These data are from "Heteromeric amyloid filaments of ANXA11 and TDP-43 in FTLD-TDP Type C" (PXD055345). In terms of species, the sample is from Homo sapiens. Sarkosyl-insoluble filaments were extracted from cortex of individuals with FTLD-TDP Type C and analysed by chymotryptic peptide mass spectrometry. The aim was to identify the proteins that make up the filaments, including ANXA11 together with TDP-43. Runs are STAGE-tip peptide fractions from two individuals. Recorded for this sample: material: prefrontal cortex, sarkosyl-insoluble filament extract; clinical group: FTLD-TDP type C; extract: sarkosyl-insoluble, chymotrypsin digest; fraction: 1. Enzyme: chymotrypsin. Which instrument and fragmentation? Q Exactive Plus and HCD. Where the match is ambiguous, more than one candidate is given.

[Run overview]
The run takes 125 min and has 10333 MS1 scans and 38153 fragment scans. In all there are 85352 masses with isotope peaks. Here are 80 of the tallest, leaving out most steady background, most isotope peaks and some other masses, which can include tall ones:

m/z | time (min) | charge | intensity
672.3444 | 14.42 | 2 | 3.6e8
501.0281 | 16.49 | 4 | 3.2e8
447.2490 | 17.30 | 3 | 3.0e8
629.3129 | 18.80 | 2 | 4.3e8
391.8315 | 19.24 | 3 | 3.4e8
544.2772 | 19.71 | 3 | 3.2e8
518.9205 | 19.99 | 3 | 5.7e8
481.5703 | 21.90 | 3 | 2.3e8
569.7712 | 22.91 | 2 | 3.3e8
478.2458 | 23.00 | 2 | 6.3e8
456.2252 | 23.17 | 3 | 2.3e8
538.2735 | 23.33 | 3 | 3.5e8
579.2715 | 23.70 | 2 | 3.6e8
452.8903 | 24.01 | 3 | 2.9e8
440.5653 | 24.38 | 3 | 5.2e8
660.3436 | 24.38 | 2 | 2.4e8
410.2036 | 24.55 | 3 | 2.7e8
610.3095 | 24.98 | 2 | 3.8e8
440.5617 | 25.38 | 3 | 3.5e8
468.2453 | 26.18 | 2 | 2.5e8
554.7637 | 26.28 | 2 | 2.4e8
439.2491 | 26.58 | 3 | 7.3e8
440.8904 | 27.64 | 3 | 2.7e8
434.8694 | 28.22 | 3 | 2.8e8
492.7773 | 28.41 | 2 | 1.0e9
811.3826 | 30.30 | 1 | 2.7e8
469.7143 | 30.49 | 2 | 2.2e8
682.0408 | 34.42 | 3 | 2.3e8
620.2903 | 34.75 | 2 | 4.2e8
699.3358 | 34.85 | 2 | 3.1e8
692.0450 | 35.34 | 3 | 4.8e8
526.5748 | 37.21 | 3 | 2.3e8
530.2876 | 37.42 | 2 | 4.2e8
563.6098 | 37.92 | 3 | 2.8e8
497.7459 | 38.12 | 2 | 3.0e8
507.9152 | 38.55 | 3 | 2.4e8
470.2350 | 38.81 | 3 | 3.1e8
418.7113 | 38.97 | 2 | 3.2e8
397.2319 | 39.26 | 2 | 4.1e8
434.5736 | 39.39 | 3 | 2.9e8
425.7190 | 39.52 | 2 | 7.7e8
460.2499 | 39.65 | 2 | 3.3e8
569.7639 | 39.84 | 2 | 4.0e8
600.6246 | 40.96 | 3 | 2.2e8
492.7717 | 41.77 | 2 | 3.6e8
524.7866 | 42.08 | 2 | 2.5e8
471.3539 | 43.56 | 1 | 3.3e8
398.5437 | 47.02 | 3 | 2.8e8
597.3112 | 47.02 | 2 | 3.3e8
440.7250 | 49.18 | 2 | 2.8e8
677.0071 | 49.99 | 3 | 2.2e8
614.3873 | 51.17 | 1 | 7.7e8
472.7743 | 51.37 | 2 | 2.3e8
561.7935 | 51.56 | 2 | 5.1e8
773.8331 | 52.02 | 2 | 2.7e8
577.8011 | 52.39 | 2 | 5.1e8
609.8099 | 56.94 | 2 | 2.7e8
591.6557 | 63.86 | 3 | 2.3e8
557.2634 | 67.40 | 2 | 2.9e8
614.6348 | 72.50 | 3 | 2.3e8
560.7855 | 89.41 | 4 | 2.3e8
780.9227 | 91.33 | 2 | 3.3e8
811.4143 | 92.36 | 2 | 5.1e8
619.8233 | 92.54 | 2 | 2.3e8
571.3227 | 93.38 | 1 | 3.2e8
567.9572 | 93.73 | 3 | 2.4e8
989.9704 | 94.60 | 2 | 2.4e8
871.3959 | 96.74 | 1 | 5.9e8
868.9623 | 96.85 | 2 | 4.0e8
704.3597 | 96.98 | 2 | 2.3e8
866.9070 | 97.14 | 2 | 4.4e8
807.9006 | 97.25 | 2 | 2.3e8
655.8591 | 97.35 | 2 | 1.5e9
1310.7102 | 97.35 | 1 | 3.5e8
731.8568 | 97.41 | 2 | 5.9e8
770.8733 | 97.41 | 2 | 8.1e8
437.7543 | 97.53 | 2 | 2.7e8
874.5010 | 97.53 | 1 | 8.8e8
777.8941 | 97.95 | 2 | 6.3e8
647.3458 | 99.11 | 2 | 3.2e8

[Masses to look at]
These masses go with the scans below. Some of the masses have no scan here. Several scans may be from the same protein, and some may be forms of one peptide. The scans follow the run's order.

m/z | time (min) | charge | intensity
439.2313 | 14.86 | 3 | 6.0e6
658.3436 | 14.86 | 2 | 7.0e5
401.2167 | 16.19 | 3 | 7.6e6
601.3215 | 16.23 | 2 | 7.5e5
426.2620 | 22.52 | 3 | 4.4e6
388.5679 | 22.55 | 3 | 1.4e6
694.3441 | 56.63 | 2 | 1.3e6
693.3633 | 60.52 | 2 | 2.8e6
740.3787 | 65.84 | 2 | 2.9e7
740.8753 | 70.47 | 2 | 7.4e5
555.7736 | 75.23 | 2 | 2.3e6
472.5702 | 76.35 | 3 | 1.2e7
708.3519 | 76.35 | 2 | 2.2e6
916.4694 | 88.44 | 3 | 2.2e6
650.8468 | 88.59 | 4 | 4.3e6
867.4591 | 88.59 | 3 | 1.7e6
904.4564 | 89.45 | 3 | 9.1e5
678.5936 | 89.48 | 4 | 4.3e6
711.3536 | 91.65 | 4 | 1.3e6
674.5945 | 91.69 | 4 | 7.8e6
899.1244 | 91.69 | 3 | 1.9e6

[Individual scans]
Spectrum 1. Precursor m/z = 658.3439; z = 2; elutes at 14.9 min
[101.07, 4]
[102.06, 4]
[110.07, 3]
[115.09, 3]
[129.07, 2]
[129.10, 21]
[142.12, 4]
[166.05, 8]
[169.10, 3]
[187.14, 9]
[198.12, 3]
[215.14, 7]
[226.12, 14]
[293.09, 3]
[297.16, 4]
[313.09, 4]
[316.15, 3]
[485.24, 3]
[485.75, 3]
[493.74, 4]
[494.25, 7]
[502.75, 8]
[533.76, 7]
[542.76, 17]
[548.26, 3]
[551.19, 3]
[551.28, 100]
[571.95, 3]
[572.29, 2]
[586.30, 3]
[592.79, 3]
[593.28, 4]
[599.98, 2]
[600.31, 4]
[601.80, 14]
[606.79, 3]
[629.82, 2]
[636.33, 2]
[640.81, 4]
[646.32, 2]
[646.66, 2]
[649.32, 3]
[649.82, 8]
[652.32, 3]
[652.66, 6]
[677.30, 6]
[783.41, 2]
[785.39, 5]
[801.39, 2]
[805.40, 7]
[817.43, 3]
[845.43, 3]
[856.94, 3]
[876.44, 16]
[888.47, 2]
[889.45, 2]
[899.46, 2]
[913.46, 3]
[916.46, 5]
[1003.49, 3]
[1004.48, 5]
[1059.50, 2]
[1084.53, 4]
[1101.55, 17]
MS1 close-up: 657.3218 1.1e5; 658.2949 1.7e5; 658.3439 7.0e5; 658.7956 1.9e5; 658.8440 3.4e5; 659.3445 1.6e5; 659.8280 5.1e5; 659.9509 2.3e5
Ranking: {"ITPQAKERVC[Carbamidomethyl]N": "very strong"}
Protein: Methylmalonate-semialdehyde/malonate-semialdehyde dehydrogenase [acylating], mitochondrial (ALDH6A1, Q02252)
Fragment annotation: 293.09 y2+ | 548.26 y4+ | 677.30 y5+ | 805.40 y6+ | 876.44 y7+ | 1004.48 y8+ | 502.75 y8++ | 1101.55 y9+ | 551.28 y9++ | 601.80 y10++ | 215.14 b2+ | 493.74 y8-H2O++ | 1084.53 y9-NH3+ | 542.76 y9-NH3++ | 592.79 y10-H2O++ | 593.28 y10-NH3++ | 494.25 b5-NH3+ | 187.14 a2+ | 649.32 precursor-H2O++ | 649.82 precursor-NH3++ | 198.12 internal PQ-CO | 226.12 internal PQ | 297.16 internal PQA | 101.07 imm Q | 102.06 imm E

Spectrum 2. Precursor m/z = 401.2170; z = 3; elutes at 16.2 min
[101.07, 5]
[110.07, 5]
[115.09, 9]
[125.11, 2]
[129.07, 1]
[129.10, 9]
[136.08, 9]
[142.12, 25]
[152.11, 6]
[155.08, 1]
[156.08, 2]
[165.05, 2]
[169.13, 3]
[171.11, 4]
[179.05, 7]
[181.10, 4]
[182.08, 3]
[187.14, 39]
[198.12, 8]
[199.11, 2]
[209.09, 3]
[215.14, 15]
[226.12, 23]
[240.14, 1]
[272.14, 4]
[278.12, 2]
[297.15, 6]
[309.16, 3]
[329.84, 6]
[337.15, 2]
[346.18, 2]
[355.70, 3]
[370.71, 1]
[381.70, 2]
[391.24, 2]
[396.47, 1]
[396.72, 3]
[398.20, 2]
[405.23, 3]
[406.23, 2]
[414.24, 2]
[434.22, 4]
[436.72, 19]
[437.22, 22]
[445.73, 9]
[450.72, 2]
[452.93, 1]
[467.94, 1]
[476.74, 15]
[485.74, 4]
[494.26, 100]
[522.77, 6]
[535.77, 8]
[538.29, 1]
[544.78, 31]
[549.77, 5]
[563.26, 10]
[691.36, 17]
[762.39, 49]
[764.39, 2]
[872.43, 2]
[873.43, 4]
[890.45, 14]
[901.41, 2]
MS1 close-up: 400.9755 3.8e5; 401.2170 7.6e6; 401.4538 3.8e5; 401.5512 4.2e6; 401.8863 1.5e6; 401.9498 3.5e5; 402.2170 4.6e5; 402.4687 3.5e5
Against scan 1, this peptide measures about 114.04 Da lighter. Shared peaks include that scan's b2+. Shifted by that mass: scan 1's y2+ to 179.05 (y1+ here), y4+ to 434.22 (y3+ here), y5+ to 563.26 (y4+ here), y6+ to 691.36 (y5+ here), y7+ to 762.39 (y6+ here).
Ranking: {"ITPQAKERVC[Carbamidomethyl]": "very strong"}
Protein: Methylmalonate-semialdehyde/malonate-semialdehyde dehydrogenase [acylating], mitochondrial (ALDH6A1, Q02252)
Fragment annotation: 179.05 y1+ | 278.12 y2+ | 434.22 y3+ | 563.26 y4+ | 691.36 y5+ | 346.18 y5++ | 762.39 y6+ | 381.70 y6++ | 890.45 y7+ | 445.73 y7++ | 494.26 y8++ | 329.84 y8+++ | 544.78 y9++ | 215.14 b2+ | 872.43 y7-H2O+ | 873.43 y7-NH3+ | 436.72 y7-H2O++ | 437.22 y7-NH3++ | 485.74 y8-NH3++ | 535.77 y9-H2O++ | 187.14 a2+ | 171.11 internal TP-CO | 181.10 internal TP-H2O | 198.12 internal PQ-CO | 199.11 internal TP | 226.12 internal PQ | 297.15 internal PQA | 398.20 internal TPQA | 101.07 imm Q

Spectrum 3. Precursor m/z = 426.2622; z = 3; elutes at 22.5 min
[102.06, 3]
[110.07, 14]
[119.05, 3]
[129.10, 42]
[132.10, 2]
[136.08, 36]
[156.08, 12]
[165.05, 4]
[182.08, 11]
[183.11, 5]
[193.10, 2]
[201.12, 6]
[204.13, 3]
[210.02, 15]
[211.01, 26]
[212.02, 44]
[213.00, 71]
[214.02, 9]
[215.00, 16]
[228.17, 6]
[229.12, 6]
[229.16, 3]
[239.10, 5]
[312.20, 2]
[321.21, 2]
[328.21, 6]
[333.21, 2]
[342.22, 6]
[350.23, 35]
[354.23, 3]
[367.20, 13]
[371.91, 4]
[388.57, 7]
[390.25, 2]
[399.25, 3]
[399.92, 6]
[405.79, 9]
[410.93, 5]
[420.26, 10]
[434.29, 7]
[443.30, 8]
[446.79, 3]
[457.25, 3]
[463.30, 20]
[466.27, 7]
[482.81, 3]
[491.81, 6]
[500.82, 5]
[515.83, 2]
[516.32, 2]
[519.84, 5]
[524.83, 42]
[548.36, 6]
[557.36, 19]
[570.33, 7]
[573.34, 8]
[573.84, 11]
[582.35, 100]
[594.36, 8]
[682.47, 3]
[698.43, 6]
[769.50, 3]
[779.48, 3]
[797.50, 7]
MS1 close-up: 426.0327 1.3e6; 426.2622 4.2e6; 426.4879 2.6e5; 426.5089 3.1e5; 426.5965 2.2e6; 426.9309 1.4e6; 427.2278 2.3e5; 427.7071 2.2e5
Ranking: {"LDGRKIKVKGY": "very strong"}
Protein: Methylmalonate-semialdehyde/malonate-semialdehyde dehydrogenase [acylating], mitochondrial (ALDH6A1, Q02252)
Fragment annotation: 182.08 y1+ | 239.10 y2+ | 367.20 y3+ | 466.27 y4+ | 594.36 y5+ | 354.23 y6++ | 524.83 y9++ | 350.23 y9+++ | 582.35 y10++ | 388.57 y10+++ | 229.12 b2+ | 570.33 b5+ | 342.22 b6++ | 519.84 b9++ | 548.36 b10++ | 516.32 y9-NH3++ | 573.34 y10-H2O++ | 573.84 y10-NH3++ | 333.21 b6-H2O++ | 446.79 b8-H2O++ | 201.12 a2+ | 420.26 precursor-H2O+++ | 457.25 internal DGRK | 136.08 imm Y

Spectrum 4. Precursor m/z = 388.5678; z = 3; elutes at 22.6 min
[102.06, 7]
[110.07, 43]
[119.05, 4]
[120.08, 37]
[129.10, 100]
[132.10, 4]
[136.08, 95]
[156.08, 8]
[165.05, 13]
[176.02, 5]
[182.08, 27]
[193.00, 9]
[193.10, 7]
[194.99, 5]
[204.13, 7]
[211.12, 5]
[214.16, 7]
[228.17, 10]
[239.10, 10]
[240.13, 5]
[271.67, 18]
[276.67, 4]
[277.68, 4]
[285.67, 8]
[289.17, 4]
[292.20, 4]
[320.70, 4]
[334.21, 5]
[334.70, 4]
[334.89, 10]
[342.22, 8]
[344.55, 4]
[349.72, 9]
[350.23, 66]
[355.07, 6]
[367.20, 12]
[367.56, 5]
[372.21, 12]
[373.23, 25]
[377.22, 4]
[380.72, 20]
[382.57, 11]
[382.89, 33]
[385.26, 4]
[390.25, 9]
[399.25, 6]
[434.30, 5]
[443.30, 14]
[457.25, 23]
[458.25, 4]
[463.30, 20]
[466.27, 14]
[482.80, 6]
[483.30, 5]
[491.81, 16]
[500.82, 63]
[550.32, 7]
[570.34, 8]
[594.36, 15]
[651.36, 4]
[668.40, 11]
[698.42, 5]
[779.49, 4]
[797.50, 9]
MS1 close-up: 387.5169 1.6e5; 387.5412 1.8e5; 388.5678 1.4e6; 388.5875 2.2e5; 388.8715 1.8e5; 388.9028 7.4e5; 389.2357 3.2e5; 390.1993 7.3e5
Compared with scan 3, the neutral mass is about 113.08 Da lighter. Recurring here: that scan's y1+, y2+, y3+, y4+, y5+ and y9+++. Shifted by that mass, divided by the ion's charge: scan 3's b5+ to 457.25 (b4+ here), b6++ to 285.67 (b5++ here), b9++ to 463.30 (b8++ here), b10++ to 491.81 (b9++ here).
Ranking: {"DGRKIKVKGY": "very strong"}
Protein: Methylmalonate-semialdehyde/malonate-semialdehyde dehydrogenase [acylating], mitochondrial (ALDH6A1, Q02252)
Fragment annotation: 182.08 y1+ | 239.10 y2+ | 367.20 y3+ | 466.27 y4+ | 594.36 y5+ | 350.23 y9+++ | 457.25 b4+ | 570.34 b5+ | 285.67 b5++ | 698.42 b6+ | 349.72 b6++ | 797.50 b7+ | 399.25 b7++ | 463.30 b8++ | 491.81 b9++ | 289.17 y5-NH3++ | 156.08 b3-H2O++ | 276.67 b5-H2O++ | 779.49 b7-H2O+ | 390.25 b7-H2O++ | 482.80 b9-H2O++ | 483.30 b9-NH3++ | 382.57 precursor-H2O+++ | 382.89 precursor-NH3+++ | 342.22 internal GRK | 136.08 imm Y

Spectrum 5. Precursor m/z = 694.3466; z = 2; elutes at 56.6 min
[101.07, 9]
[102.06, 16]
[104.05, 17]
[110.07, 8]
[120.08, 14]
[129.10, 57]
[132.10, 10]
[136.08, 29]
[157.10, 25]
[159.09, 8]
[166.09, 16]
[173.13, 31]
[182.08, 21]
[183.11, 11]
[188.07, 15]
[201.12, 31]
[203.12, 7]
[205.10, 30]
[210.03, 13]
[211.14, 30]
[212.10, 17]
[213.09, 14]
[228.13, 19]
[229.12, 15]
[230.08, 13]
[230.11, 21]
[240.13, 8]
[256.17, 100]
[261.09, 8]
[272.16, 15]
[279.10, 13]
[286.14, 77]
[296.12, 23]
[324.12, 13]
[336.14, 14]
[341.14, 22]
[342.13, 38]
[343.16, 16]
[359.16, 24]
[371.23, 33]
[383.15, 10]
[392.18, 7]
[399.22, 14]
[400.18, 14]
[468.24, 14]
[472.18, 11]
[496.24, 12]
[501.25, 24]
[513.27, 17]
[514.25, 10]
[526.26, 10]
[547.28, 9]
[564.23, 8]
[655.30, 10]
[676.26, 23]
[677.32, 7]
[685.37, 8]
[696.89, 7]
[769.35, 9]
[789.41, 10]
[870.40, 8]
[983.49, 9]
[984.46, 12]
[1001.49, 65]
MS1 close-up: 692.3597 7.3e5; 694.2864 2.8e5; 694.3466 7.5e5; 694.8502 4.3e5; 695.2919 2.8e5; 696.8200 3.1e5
Ranking: {"GVVMPDANKENTL": "strong"}
Protein: Methylmalonate-semialdehyde/malonate-semialdehyde dehydrogenase [acylating], mitochondrial (ALDH6A1, Q02252)
Fragment annotation: 132.10 y1+ | 789.41 y7+ | 1001.49 y9+ | 501.25 y9++ | 157.10 b2+ | 256.17 b3+ | 983.49 y9-H2O+ | 984.46 y9-NH3+ | 129.10 a2+ | 526.26 internal PDANK | 655.30 internal PDANKE | 102.06 imm E | 104.05 imm M

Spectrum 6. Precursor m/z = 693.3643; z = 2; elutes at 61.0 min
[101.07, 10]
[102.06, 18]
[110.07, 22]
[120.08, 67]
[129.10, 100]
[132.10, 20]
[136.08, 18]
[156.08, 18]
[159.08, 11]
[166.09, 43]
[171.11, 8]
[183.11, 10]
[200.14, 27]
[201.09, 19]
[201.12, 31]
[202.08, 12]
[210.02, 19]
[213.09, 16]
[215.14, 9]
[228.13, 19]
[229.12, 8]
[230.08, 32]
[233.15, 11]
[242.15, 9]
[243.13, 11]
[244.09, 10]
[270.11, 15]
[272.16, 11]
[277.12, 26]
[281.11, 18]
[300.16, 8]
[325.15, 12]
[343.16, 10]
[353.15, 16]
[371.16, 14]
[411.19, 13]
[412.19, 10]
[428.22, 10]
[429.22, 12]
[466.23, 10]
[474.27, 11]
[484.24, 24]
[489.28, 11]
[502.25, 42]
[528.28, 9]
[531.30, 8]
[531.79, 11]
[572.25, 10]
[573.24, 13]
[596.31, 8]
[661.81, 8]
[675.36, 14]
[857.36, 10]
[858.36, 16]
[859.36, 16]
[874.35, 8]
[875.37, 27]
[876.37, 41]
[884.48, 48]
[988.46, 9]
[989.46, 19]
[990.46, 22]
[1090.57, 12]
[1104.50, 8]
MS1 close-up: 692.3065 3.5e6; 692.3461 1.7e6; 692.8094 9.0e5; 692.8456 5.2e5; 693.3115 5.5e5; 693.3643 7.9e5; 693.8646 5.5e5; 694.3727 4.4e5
Ranking: {"AKLLQDSGAPDGTL": "strong"}
Protein: Methylmalonate-semialdehyde/malonate-semialdehyde dehydrogenase [acylating], mitochondrial (ALDH6A1, Q02252)
Fragment annotation: 132.10 y1+ | 233.15 y2+ | 502.25 y5+ | 200.14 b2+ | 884.48 b9+ | 215.14 y2-H2O+ | 272.16 y3-H2O+ | 484.24 y5-H2O+ | 183.11 b2-NH3+ | 101.07 imm Q

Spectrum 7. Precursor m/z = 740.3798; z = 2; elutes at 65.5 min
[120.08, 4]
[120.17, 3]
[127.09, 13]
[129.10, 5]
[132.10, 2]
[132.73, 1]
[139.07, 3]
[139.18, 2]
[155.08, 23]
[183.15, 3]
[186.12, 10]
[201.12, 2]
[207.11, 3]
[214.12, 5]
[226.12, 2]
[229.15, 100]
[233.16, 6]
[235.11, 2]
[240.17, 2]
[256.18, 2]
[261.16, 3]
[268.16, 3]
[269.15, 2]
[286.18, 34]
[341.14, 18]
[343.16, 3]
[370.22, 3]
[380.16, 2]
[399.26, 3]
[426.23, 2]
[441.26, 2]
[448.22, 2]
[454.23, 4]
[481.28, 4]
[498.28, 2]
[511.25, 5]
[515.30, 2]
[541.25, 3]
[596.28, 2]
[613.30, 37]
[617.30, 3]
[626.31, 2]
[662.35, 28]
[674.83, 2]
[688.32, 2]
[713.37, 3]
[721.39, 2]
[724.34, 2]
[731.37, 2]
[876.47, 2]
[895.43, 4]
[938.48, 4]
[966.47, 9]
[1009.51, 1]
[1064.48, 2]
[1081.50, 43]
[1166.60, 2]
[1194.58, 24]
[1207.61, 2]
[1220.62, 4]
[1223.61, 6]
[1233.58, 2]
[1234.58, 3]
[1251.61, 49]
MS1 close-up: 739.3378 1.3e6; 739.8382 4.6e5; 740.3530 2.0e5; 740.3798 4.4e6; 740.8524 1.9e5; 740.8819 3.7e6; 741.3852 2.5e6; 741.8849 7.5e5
Ranking: {"RVNAGDQPGADLGPL": "very strong"}
Protein: Methylmalonate-semialdehyde/malonate-semialdehyde dehydrogenase [acylating], mitochondrial (ALDH6A1, Q02252)
Fragment annotation: 132.10 y1+ | 229.15 y2+ | 286.18 y3+ | 399.26 y4+ | 256.18 b2+ | 370.22 b3+ | 441.26 b4+ | 498.28 b5+ | 613.30 b6+ | 895.43 b9+ | 448.22 b9++ | 966.47 b10+ | 1081.50 b11+ | 541.25 b11++ | 1194.58 b12+ | 1251.61 b13+ | 626.31 b13++ | 674.83 b14++ | 268.16 y3-H2O+ | 721.39 y8-H2O+ | 596.28 b6-NH3+ | 724.34 b7-NH3+ | 1064.48 b11-NH3+ | 1234.58 b13-NH3+ | 617.30 b13-H2O++ | 938.48 a10+ | 1166.60 a12+ | 1223.61 a13+ | 731.37 precursor-H2O++ | 127.09 internal PG-CO | 155.08 internal PG | 186.12 internal VN-CO | 214.12 internal VN | 226.12 internal QP | 341.14 internal DQP | 454.23 internal PGADL | 511.25 internal PGADLG

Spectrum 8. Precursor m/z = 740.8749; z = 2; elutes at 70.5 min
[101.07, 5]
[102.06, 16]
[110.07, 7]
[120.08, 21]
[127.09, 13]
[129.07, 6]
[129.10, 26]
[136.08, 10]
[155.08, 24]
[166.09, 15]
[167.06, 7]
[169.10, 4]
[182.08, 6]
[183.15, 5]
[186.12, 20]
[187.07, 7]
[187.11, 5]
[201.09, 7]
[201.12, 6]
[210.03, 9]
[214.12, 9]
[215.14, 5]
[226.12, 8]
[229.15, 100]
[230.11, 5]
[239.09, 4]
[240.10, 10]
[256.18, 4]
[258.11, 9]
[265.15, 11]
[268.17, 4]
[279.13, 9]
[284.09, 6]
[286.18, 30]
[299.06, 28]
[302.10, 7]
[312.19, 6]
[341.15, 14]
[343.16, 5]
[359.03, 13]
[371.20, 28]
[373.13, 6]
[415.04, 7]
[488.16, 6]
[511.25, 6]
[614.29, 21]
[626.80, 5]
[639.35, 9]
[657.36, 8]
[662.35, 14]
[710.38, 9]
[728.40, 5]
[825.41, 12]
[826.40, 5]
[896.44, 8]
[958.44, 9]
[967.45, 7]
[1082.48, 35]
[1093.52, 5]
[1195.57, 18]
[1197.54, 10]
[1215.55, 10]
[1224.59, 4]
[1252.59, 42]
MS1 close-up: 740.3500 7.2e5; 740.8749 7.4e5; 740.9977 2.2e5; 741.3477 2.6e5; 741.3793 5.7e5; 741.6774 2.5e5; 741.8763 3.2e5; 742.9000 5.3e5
Relative to scan 7, the neutral mass is about 0.99 Da heavier. The peaks in common include that scan's b2+, y2+ and y3+. Moved by the same mass: scan 7's b3+ to 371.20, b6+ to 614.29, b10+ to 967.45, b11+ to 1082.48, b12+ to 1195.57.
Ranking: {"RVN[Deamidated]AGDQPGADLGPL": "very strong"}
Protein: Methylmalonate-semialdehyde/malonate-semialdehyde dehydrogenase [acylating], mitochondrial (ALDH6A1, Q02252)
Fragment annotation: 229.15 y2+ | 286.18 y3+ | 256.18 b2+ | 371.20 b3+ | 614.29 b6+ | 967.45 b10+ | 1082.48 b11+ | 1195.57 b12+ | 1252.59 b13+ | 626.80 b13++ | 268.17 y3-H2O+ | 1093.52 y12-NH3+ | 226.12 internal PGA | 341.15 internal DQP | 343.16 internal VN[Deamidated]AG | 511.25 internal PGADLG | 101.07 imm Q

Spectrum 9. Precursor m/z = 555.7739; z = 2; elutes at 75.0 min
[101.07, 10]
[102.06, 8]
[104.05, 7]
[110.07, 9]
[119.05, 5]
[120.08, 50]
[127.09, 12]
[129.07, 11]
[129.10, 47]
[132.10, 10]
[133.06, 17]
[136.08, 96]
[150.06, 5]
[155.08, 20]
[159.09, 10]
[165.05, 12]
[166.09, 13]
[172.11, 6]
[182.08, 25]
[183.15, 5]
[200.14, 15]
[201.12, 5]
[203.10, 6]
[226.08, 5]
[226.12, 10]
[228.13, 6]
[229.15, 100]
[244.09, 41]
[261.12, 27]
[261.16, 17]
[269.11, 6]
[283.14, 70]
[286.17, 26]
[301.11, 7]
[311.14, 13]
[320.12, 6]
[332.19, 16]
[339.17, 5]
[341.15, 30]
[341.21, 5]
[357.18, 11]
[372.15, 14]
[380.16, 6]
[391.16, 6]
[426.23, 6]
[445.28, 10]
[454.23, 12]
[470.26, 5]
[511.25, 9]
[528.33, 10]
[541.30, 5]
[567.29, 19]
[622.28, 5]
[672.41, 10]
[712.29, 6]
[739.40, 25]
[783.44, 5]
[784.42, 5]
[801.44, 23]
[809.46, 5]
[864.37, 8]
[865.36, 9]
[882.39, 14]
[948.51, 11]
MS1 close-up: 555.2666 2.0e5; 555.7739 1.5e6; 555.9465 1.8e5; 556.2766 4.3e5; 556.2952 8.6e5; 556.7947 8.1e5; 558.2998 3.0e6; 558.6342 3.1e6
Relative to scan 7, the neutral mass is about 369.21 Da lighter. Shared peaks include scan 7's y1+, y2+ and y3+. Moved by the same mass: scan 7's b5+ to 129.07 (b2+ here), b6+ to 244.09 (b3+ here), b11+ to 712.29 (b8+ here), b13+ to 882.39 (b10+ here).
Ranking: {"AGDQPGADLGPL": "very strong"}
Protein: Methylmalonate-semialdehyde/malonate-semialdehyde dehydrogenase [acylating], mitochondrial (ALDH6A1, Q02252)
Fragment annotation: 132.10 y1+ | 229.15 y2+ | 286.17 y3+ | 739.40 y8+ | 129.07 b2+ | 244.09 b3+ | 372.15 b4+ | 712.29 b8+ | 882.39 b10+ | 226.08 b3-H2O+ | 101.07 a2+ | 226.12 internal PGA | 301.11 internal GDQ | 341.15 internal DQP | 357.18 internal GADL | 454.23 internal PGADL | 511.25 internal PGADLG

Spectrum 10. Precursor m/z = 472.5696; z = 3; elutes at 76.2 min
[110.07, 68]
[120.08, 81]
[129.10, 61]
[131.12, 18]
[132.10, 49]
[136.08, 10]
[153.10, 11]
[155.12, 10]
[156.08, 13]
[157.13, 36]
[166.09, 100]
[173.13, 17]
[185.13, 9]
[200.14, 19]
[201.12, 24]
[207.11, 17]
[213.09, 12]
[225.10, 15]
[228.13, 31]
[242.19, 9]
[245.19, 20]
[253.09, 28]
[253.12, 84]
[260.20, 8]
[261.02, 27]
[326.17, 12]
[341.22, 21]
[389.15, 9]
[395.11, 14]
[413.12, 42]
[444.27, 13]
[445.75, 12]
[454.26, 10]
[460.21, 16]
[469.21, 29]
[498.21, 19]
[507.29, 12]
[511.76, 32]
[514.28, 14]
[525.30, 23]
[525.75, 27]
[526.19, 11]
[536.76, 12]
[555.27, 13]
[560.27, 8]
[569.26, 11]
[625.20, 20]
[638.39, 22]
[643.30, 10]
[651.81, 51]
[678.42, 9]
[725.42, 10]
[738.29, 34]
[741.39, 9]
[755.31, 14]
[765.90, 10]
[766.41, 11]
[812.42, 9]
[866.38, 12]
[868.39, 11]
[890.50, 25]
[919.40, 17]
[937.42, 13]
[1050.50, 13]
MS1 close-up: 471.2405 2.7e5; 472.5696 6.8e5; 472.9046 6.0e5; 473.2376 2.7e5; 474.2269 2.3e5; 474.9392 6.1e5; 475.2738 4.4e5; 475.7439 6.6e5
Ranking: {"IC[Carbamidomethyl]DHPDIKAISF": "very strong"}
Protein: Methylmalonate-semialdehyde/malonate-semialdehyde dehydrogenase [acylating], mitochondrial (ALDH6A1, Q02252)
Fragment annotation: 166.09 y1+ | 253.12 y2+ | 678.42 y6+ | 890.50 y8+ | 445.75 y8++ | 514.28 y9++ | 651.81 y11++ | 389.15 b3+ | 738.29 b6+ | 1050.50 b9+ | 525.75 b9++ | 643.30 y11-NH3++ | 326.17 internal PDI | 413.12 internal C[Carbamidomethyl]DH | 454.26 internal PDIK | 525.30 internal PDIKA | 638.39 internal PDIKAI | 110.07 imm H | 120.08 imm F

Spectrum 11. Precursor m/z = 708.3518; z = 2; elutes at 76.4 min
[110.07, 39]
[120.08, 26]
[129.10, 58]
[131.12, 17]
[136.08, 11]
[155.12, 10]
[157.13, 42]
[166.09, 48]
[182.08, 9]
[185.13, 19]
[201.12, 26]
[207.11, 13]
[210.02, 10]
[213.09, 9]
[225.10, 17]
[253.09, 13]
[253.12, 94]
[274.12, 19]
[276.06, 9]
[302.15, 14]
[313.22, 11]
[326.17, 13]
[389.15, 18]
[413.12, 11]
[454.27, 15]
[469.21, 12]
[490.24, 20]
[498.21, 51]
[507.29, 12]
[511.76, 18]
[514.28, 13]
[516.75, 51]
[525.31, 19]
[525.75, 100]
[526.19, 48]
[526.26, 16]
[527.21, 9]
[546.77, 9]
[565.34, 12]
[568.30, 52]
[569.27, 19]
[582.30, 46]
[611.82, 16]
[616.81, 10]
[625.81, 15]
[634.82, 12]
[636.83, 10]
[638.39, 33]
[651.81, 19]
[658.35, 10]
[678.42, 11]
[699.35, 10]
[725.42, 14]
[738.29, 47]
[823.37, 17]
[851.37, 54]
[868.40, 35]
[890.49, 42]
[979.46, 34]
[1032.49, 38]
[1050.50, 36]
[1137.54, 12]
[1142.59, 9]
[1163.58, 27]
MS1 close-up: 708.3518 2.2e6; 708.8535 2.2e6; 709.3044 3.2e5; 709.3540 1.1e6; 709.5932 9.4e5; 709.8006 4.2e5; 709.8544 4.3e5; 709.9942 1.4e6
Same neutral mass as scan 10, in a different charge state and at about the same time. Recurring here: scan 10's b9+, b9++, y1+, y2+, y6+, y8+, y9++ and y11++.
Ranking: {"IC[Carbamidomethyl]DHPDIKAISF": "very strong"}
Protein: Methylmalonate-semialdehyde/malonate-semialdehyde dehydrogenase [acylating], mitochondrial (ALDH6A1, Q02252)
Fragment annotation: 166.09 y1+ | 253.12 y2+ | 565.34 y5+ | 678.42 y6+ | 890.49 y8+ | 514.28 y9++ | 1142.59 y10+ | 651.81 y11++ | 274.12 b2+ | 389.15 b3+ | 738.29 b6+ | 851.37 b7+ | 979.46 b8+ | 490.24 b8++ | 1050.50 b9+ | 525.75 b9++ | 1163.58 b10+ | 582.30 b10++ | 625.81 b11++ | 1032.49 b9-H2O+ | 516.75 b9-H2O++ | 616.81 b11-H2O++ | 823.37 a7+ | 699.35 precursor-H2O++ | 157.13 internal AI-CO | 185.13 internal AI | 201.12 internal IS | 213.09 internal PD | 225.10 internal DH-CO | 253.09 internal DH | 276.06 internal C[Carbamidomethyl]D | 313.22 internal IKA | 326.17 internal PDI | 413.12 internal C[Carbamidomethyl]DH | 454.27 internal PDIK | 638.39 internal PDIKAI | 110.07 imm H | 120.08 imm F

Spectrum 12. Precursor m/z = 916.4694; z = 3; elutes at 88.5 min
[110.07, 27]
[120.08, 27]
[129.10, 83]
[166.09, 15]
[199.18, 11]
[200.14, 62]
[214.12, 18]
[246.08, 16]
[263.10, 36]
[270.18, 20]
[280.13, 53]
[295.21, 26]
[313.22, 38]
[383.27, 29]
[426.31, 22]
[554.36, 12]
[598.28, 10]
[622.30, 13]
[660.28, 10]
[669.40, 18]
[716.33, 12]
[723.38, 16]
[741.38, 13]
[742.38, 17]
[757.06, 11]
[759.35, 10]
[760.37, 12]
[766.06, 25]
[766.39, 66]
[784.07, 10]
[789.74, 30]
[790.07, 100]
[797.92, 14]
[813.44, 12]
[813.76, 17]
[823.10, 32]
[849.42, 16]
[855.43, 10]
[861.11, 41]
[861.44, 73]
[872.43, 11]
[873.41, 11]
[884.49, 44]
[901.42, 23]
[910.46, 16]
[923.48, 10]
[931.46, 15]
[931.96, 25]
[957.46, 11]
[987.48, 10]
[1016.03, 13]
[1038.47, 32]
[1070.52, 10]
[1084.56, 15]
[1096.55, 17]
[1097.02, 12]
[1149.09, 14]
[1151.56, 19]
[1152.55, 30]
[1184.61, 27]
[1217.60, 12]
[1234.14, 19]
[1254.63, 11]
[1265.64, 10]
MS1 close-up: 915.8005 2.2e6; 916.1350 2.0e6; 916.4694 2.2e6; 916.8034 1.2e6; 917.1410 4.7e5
Ranking: {"AKLLQDSGAPDGTLN[Deamidated]IIHGQHEAVNF picked at isotope +1": "weak", "AKLLQDSGAPDGTLNIIHGQHEAVNF picked at isotope +2": "very weak"}
Protein: Methylmalonate-semialdehyde/malonate-semialdehyde dehydrogenase [acylating], mitochondrial (ALDH6A1, Q02252)
Fragment annotation under the best match: 166.09 y1+ | 280.13 y2+ | 716.33 y6+ | 901.42 y8+ | 1038.47 y9+ | 1151.56 y10+ | 931.96 y17++ | 1097.02 y21++ | 1217.60 y23++ | 200.14 b2+ | 313.22 b3+ | 426.31 b4+ | 554.36 b5+ | 669.40 b6+ | 813.44 b8+ | 884.49 b9+ | 1096.55 b11+ | 1254.63 b13+ | 923.48 b18++ | 1016.03 b20++ | 1084.56 b21++ | 1149.09 b22++ | 1184.61 b23++ | 1234.14 b24++ | 263.10 y2-NH3+ | 987.48 y19-NH3++ | 1152.55 y22-NH3++ | 295.21 b3-H2O+ | 910.46 precursor-NH3+++ | 214.12 internal VN | 110.07 imm H | 120.08 imm F

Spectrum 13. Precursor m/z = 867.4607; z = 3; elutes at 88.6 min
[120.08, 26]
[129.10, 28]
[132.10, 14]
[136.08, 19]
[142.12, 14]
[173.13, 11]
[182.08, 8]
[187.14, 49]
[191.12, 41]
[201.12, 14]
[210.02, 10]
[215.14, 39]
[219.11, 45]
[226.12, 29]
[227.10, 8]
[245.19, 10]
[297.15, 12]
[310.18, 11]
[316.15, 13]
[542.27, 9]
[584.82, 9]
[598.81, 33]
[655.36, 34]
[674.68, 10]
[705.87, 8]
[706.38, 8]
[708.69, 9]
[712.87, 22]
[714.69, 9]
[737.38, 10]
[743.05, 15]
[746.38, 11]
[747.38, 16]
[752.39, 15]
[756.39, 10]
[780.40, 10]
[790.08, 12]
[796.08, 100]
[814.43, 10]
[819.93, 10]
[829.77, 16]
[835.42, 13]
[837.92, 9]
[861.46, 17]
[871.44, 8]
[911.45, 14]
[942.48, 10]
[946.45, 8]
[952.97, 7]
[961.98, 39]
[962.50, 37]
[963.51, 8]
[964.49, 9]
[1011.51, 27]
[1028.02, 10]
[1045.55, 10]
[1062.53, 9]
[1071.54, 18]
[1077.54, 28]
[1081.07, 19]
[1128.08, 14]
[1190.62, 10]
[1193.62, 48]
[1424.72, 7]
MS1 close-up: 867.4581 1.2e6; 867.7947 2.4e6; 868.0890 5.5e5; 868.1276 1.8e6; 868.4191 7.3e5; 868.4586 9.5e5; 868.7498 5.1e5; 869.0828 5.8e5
Compared with scan 2, this peptide measures about 1398.73 Da heavier. Shared peaks include scan 2's b2+. Shifted by that mass, divided by the ion's charge: scan 2's y5++ to 1045.55 (y19++ here), y6++ to 1081.07 (y20++ here), y8++ to 1193.62 (y22++ here), y8+++ to 796.08 (y22+++ here).
Ranking: {"ITPQAKERVC[Carbamidomethyl]NLIDSGTKEGASIL": "strong"}
Protein: Methylmalonate-semialdehyde/malonate-semialdehyde dehydrogenase [acylating], mitochondrial (ALDH6A1, Q02252)
Fragment annotation: 132.10 y1+ | 245.19 y2+ | 1077.54 y11+ | 1190.62 y12+ | 1045.55 y19++ | 1081.07 y20++ | 1193.62 y22++ | 796.08 y22+++ | 829.77 y23+++ | 215.14 b2+ | 705.87 b12++ | 819.93 b14++ | 942.48 b17++ | 1062.53 b19-NH3++ | 187.14 a2+ | 861.46 precursor-H2O+++ | 297.15 internal PQA | 316.15 internal IDS | 706.38 b12++ isotope

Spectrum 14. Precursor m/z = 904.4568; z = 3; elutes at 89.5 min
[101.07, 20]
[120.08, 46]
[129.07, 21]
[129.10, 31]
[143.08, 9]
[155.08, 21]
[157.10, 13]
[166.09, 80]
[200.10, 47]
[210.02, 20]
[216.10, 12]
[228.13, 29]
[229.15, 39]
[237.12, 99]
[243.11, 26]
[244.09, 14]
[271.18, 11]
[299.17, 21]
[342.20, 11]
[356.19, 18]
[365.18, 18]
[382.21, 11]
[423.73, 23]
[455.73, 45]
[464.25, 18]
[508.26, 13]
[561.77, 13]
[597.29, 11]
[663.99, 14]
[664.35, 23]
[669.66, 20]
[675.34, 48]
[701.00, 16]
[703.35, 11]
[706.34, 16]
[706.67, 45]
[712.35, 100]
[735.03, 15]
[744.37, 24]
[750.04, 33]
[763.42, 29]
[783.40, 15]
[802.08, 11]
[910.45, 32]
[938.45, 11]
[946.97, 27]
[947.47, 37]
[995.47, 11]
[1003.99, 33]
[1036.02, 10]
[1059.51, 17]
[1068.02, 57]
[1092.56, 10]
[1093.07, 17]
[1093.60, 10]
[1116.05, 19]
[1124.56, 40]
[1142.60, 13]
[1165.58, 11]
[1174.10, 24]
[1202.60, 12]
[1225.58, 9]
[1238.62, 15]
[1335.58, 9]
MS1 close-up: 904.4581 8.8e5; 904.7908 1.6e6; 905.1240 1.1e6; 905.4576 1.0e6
Ranking: {"GAKNHGVVM[Oxidation]PDANKENTLNQLVGAAF": "very strong"}
Protein: Methylmalonate-semialdehyde/malonate-semialdehyde dehydrogenase [acylating], mitochondrial (ALDH6A1, Q02252)
Fragment annotation: 166.09 y1+ | 237.12 y2+ | 365.18 y4+ | 464.25 y5+ | 129.07 b2+ | 508.26 b5+ | 664.35 b7+ | 763.42 b8+ | 382.21 b8++ | 910.45 b9+ | 455.73 b9++ | 561.77 b11++ | 597.29 b12++ | 946.97 b18++ | 1003.99 b19++ | 1068.02 b20++ | 1124.56 b21++ | 1174.10 b22++ | 1202.60 b23++ | 120.08 b3-H2O++ | 938.45 b18-NH3++ | 995.47 b19-NH3++ | 1059.51 b20-NH3++ | 1116.05 b21-NH3++ | 1165.58 b22-NH3++ | 101.07 a2+ | 129.10 internal GV-CO | 143.08 internal AA | 157.10 internal GV | 200.10 internal GAA | 216.10 internal NT | 228.13 internal LN | 243.11 internal NQ | 244.09 internal EN | 299.17 internal VGAA | 356.19 internal LNQ | 947.47 b18++ isotope

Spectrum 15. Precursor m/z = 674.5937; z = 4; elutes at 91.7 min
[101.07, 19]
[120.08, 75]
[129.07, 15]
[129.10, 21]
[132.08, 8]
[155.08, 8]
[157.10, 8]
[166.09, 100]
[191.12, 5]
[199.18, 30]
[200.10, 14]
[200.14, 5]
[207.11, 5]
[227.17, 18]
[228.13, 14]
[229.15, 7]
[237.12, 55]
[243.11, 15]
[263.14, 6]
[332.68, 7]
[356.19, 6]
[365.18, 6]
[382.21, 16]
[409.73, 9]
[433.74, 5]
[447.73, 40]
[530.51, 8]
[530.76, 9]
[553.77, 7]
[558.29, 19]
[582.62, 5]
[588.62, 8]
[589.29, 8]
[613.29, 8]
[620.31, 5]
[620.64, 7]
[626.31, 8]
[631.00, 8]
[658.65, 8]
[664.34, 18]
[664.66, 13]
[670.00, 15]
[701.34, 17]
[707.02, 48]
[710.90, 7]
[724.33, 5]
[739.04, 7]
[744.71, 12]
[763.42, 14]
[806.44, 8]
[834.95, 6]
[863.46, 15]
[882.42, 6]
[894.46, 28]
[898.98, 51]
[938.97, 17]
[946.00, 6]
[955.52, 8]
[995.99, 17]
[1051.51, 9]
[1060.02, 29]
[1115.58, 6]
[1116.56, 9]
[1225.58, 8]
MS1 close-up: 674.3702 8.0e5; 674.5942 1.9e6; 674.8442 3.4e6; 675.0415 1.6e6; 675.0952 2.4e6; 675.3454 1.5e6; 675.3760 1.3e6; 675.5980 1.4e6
Compared with scan 14, this peptide measures about 16.00 Da lighter. Shared peaks include that scan's b2+, b8+, b8++, y1+, y2+ and y4+. Shifted by that mass, divided by the ion's charge: that scan's b9+ to 894.46, b9++ to 447.73, b11++ to 553.77, b12++ to 589.29, b18++ to 938.97.
Ranking: {"GAKNHGVVMPDANKENTLNQLVGAAF": "very strong"}
Protein: Methylmalonate-semialdehyde/malonate-semialdehyde dehydrogenase [acylating], mitochondrial (ALDH6A1, Q02252)
Fragment annotation: 166.09 y1+ | 237.12 y2+ | 365.18 y4+ | 129.07 b2+ | 332.68 b7++ | 763.42 b8+ | 382.21 b8++ | 894.46 b9+ | 447.73 b9++ | 553.77 b11++ | 589.29 b12++ | 882.42 b17++ | 588.62 b17+++ | 938.97 b18++ | 626.31 b18+++ | 995.99 b19++ | 1060.02 b20++ | 707.02 b20+++ | 1116.56 b21++ | 744.71 b21+++ | 120.08 b3-H2O++ | 1051.51 b20-NH3++ | 101.07 a2+ | 129.10 internal GV-CO | 157.10 internal GV | 200.10 internal GAA | 200.14 internal AK | 228.13 internal LN | 243.11 internal NQ | 356.19 internal LNQ

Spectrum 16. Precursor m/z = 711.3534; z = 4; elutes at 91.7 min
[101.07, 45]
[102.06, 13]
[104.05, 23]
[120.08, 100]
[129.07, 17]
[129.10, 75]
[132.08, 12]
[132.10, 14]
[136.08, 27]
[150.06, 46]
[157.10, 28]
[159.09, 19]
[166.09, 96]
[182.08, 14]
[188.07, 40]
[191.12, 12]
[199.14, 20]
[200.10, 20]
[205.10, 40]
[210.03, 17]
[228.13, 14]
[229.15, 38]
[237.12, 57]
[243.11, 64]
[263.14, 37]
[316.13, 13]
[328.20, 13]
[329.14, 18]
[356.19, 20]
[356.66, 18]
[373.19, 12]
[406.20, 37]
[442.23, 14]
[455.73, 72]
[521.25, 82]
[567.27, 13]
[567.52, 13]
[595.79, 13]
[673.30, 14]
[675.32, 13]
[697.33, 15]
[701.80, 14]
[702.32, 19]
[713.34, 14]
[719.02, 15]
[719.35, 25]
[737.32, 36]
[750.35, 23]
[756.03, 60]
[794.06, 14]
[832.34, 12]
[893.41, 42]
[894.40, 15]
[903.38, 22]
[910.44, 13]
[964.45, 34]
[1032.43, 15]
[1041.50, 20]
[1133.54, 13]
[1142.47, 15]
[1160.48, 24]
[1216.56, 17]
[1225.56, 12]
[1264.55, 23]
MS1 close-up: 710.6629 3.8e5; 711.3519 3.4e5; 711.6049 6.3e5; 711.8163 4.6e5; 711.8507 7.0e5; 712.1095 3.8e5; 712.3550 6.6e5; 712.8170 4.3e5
Against scan 14, this peptide measures about 131.04 Da heavier. The peaks in common include that scan's y1+ and y2+. Shifted by that mass, divided by the ion's charge: that scan's b9+ to 1041.50 (b10+ here), b9++ to 521.25 (b10++ here), b20++ to 1133.54 (b21++ here).
Ranking: {"M[Oxidation]GAKNHGVVMPDANKENTLNQLVGAAF": "strong"}
Protein: Methylmalonate-semialdehyde/malonate-semialdehyde dehydrogenase [acylating], mitochondrial (ALDH6A1, Q02252)
Fragment annotation: 166.09 y1+ | 237.12 y2+ | 356.66 b7++ | 406.20 b8++ | 455.73 b9++ | 1041.50 b10+ | 521.25 b10++ | 675.32 b19+++ | 713.34 b20+++ | 1133.54 b21++ | 756.03 b21+++ | 200.10 internal GAA | 228.13 internal VGA | 356.19 internal LNQ | 101.07 imm Q | 102.06 imm E | 104.05 imm M | 120.08 imm F

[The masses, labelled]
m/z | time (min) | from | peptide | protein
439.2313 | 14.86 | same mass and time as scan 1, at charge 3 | ITPQAKERVC[Carbamidomethyl]N | ALDH6A1
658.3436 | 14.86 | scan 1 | ITPQAKERVC[Carbamidomethyl]N | ALDH6A1
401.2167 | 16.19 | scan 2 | ITPQAKERVC[Carbamidomethyl] | ALDH6A1
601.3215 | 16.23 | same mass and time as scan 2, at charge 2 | ITPQAKERVC[Carbamidomethyl] | ALDH6A1
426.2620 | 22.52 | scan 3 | LDGRKIKVKGY | ALDH6A1
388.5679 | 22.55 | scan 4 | DGRKIKVKGY | ALDH6A1
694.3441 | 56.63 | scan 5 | GVVMPDANKENTL | ALDH6A1
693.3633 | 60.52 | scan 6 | AKLLQDSGAPDGTL | ALDH6A1
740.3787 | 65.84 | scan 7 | RVNAGDQPGADLGPL | ALDH6A1
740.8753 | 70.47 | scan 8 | RVN[Deamidated]AGDQPGADLGPL | ALDH6A1
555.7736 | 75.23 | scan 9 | AGDQPGADLGPL | ALDH6A1
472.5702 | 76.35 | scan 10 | IC[Carbamidomethyl]DHPDIKAISF | ALDH6A1
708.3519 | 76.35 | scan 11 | IC[Carbamidomethyl]DHPDIKAISF | ALDH6A1
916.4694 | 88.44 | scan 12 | AKLLQDSGAPDGTLN[Deamidated]IIHGQHEAVNF picked at isotope +1 (uncertain) | ALDH6A1
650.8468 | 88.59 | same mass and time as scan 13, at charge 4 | ITPQAKERVC[Carbamidomethyl]NLIDSGTKEGASIL | ALDH6A1
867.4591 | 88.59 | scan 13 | ITPQAKERVC[Carbamidomethyl]NLIDSGTKEGASIL | ALDH6A1
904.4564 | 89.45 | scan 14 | GAKNHGVVM[Oxidation]PDANKENTLNQLVGAAF | ALDH6A1
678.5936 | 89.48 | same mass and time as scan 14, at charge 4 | GAKNHGVVM[Oxidation]PDANKENTLNQLVGAAF | ALDH6A1
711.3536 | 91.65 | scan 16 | M[Oxidation]GAKNHGVVMPDANKENTLNQLVGAAF | ALDH6A1
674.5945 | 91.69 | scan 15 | GAKNHGVVMPDANKENTLNQLVGAAF | ALDH6A1
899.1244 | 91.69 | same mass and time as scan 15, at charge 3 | GAKNHGVVMPDANKENTLNQLVGAAF | ALDH6A1

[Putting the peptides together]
- Scans 1, 2, 3, 4, 5, 6, 7, 8, 9, 10, 11, 12, 13, 14, 15 and 16: 13 peptides of Methylmalonate-semialdehyde/malonate-semialdehyde dehydrogenase [acylating], mitochondrial (ALDH6A1, Q02252). These scans cover residues 222-259, 284-310 and 344-393 of its 535 residues.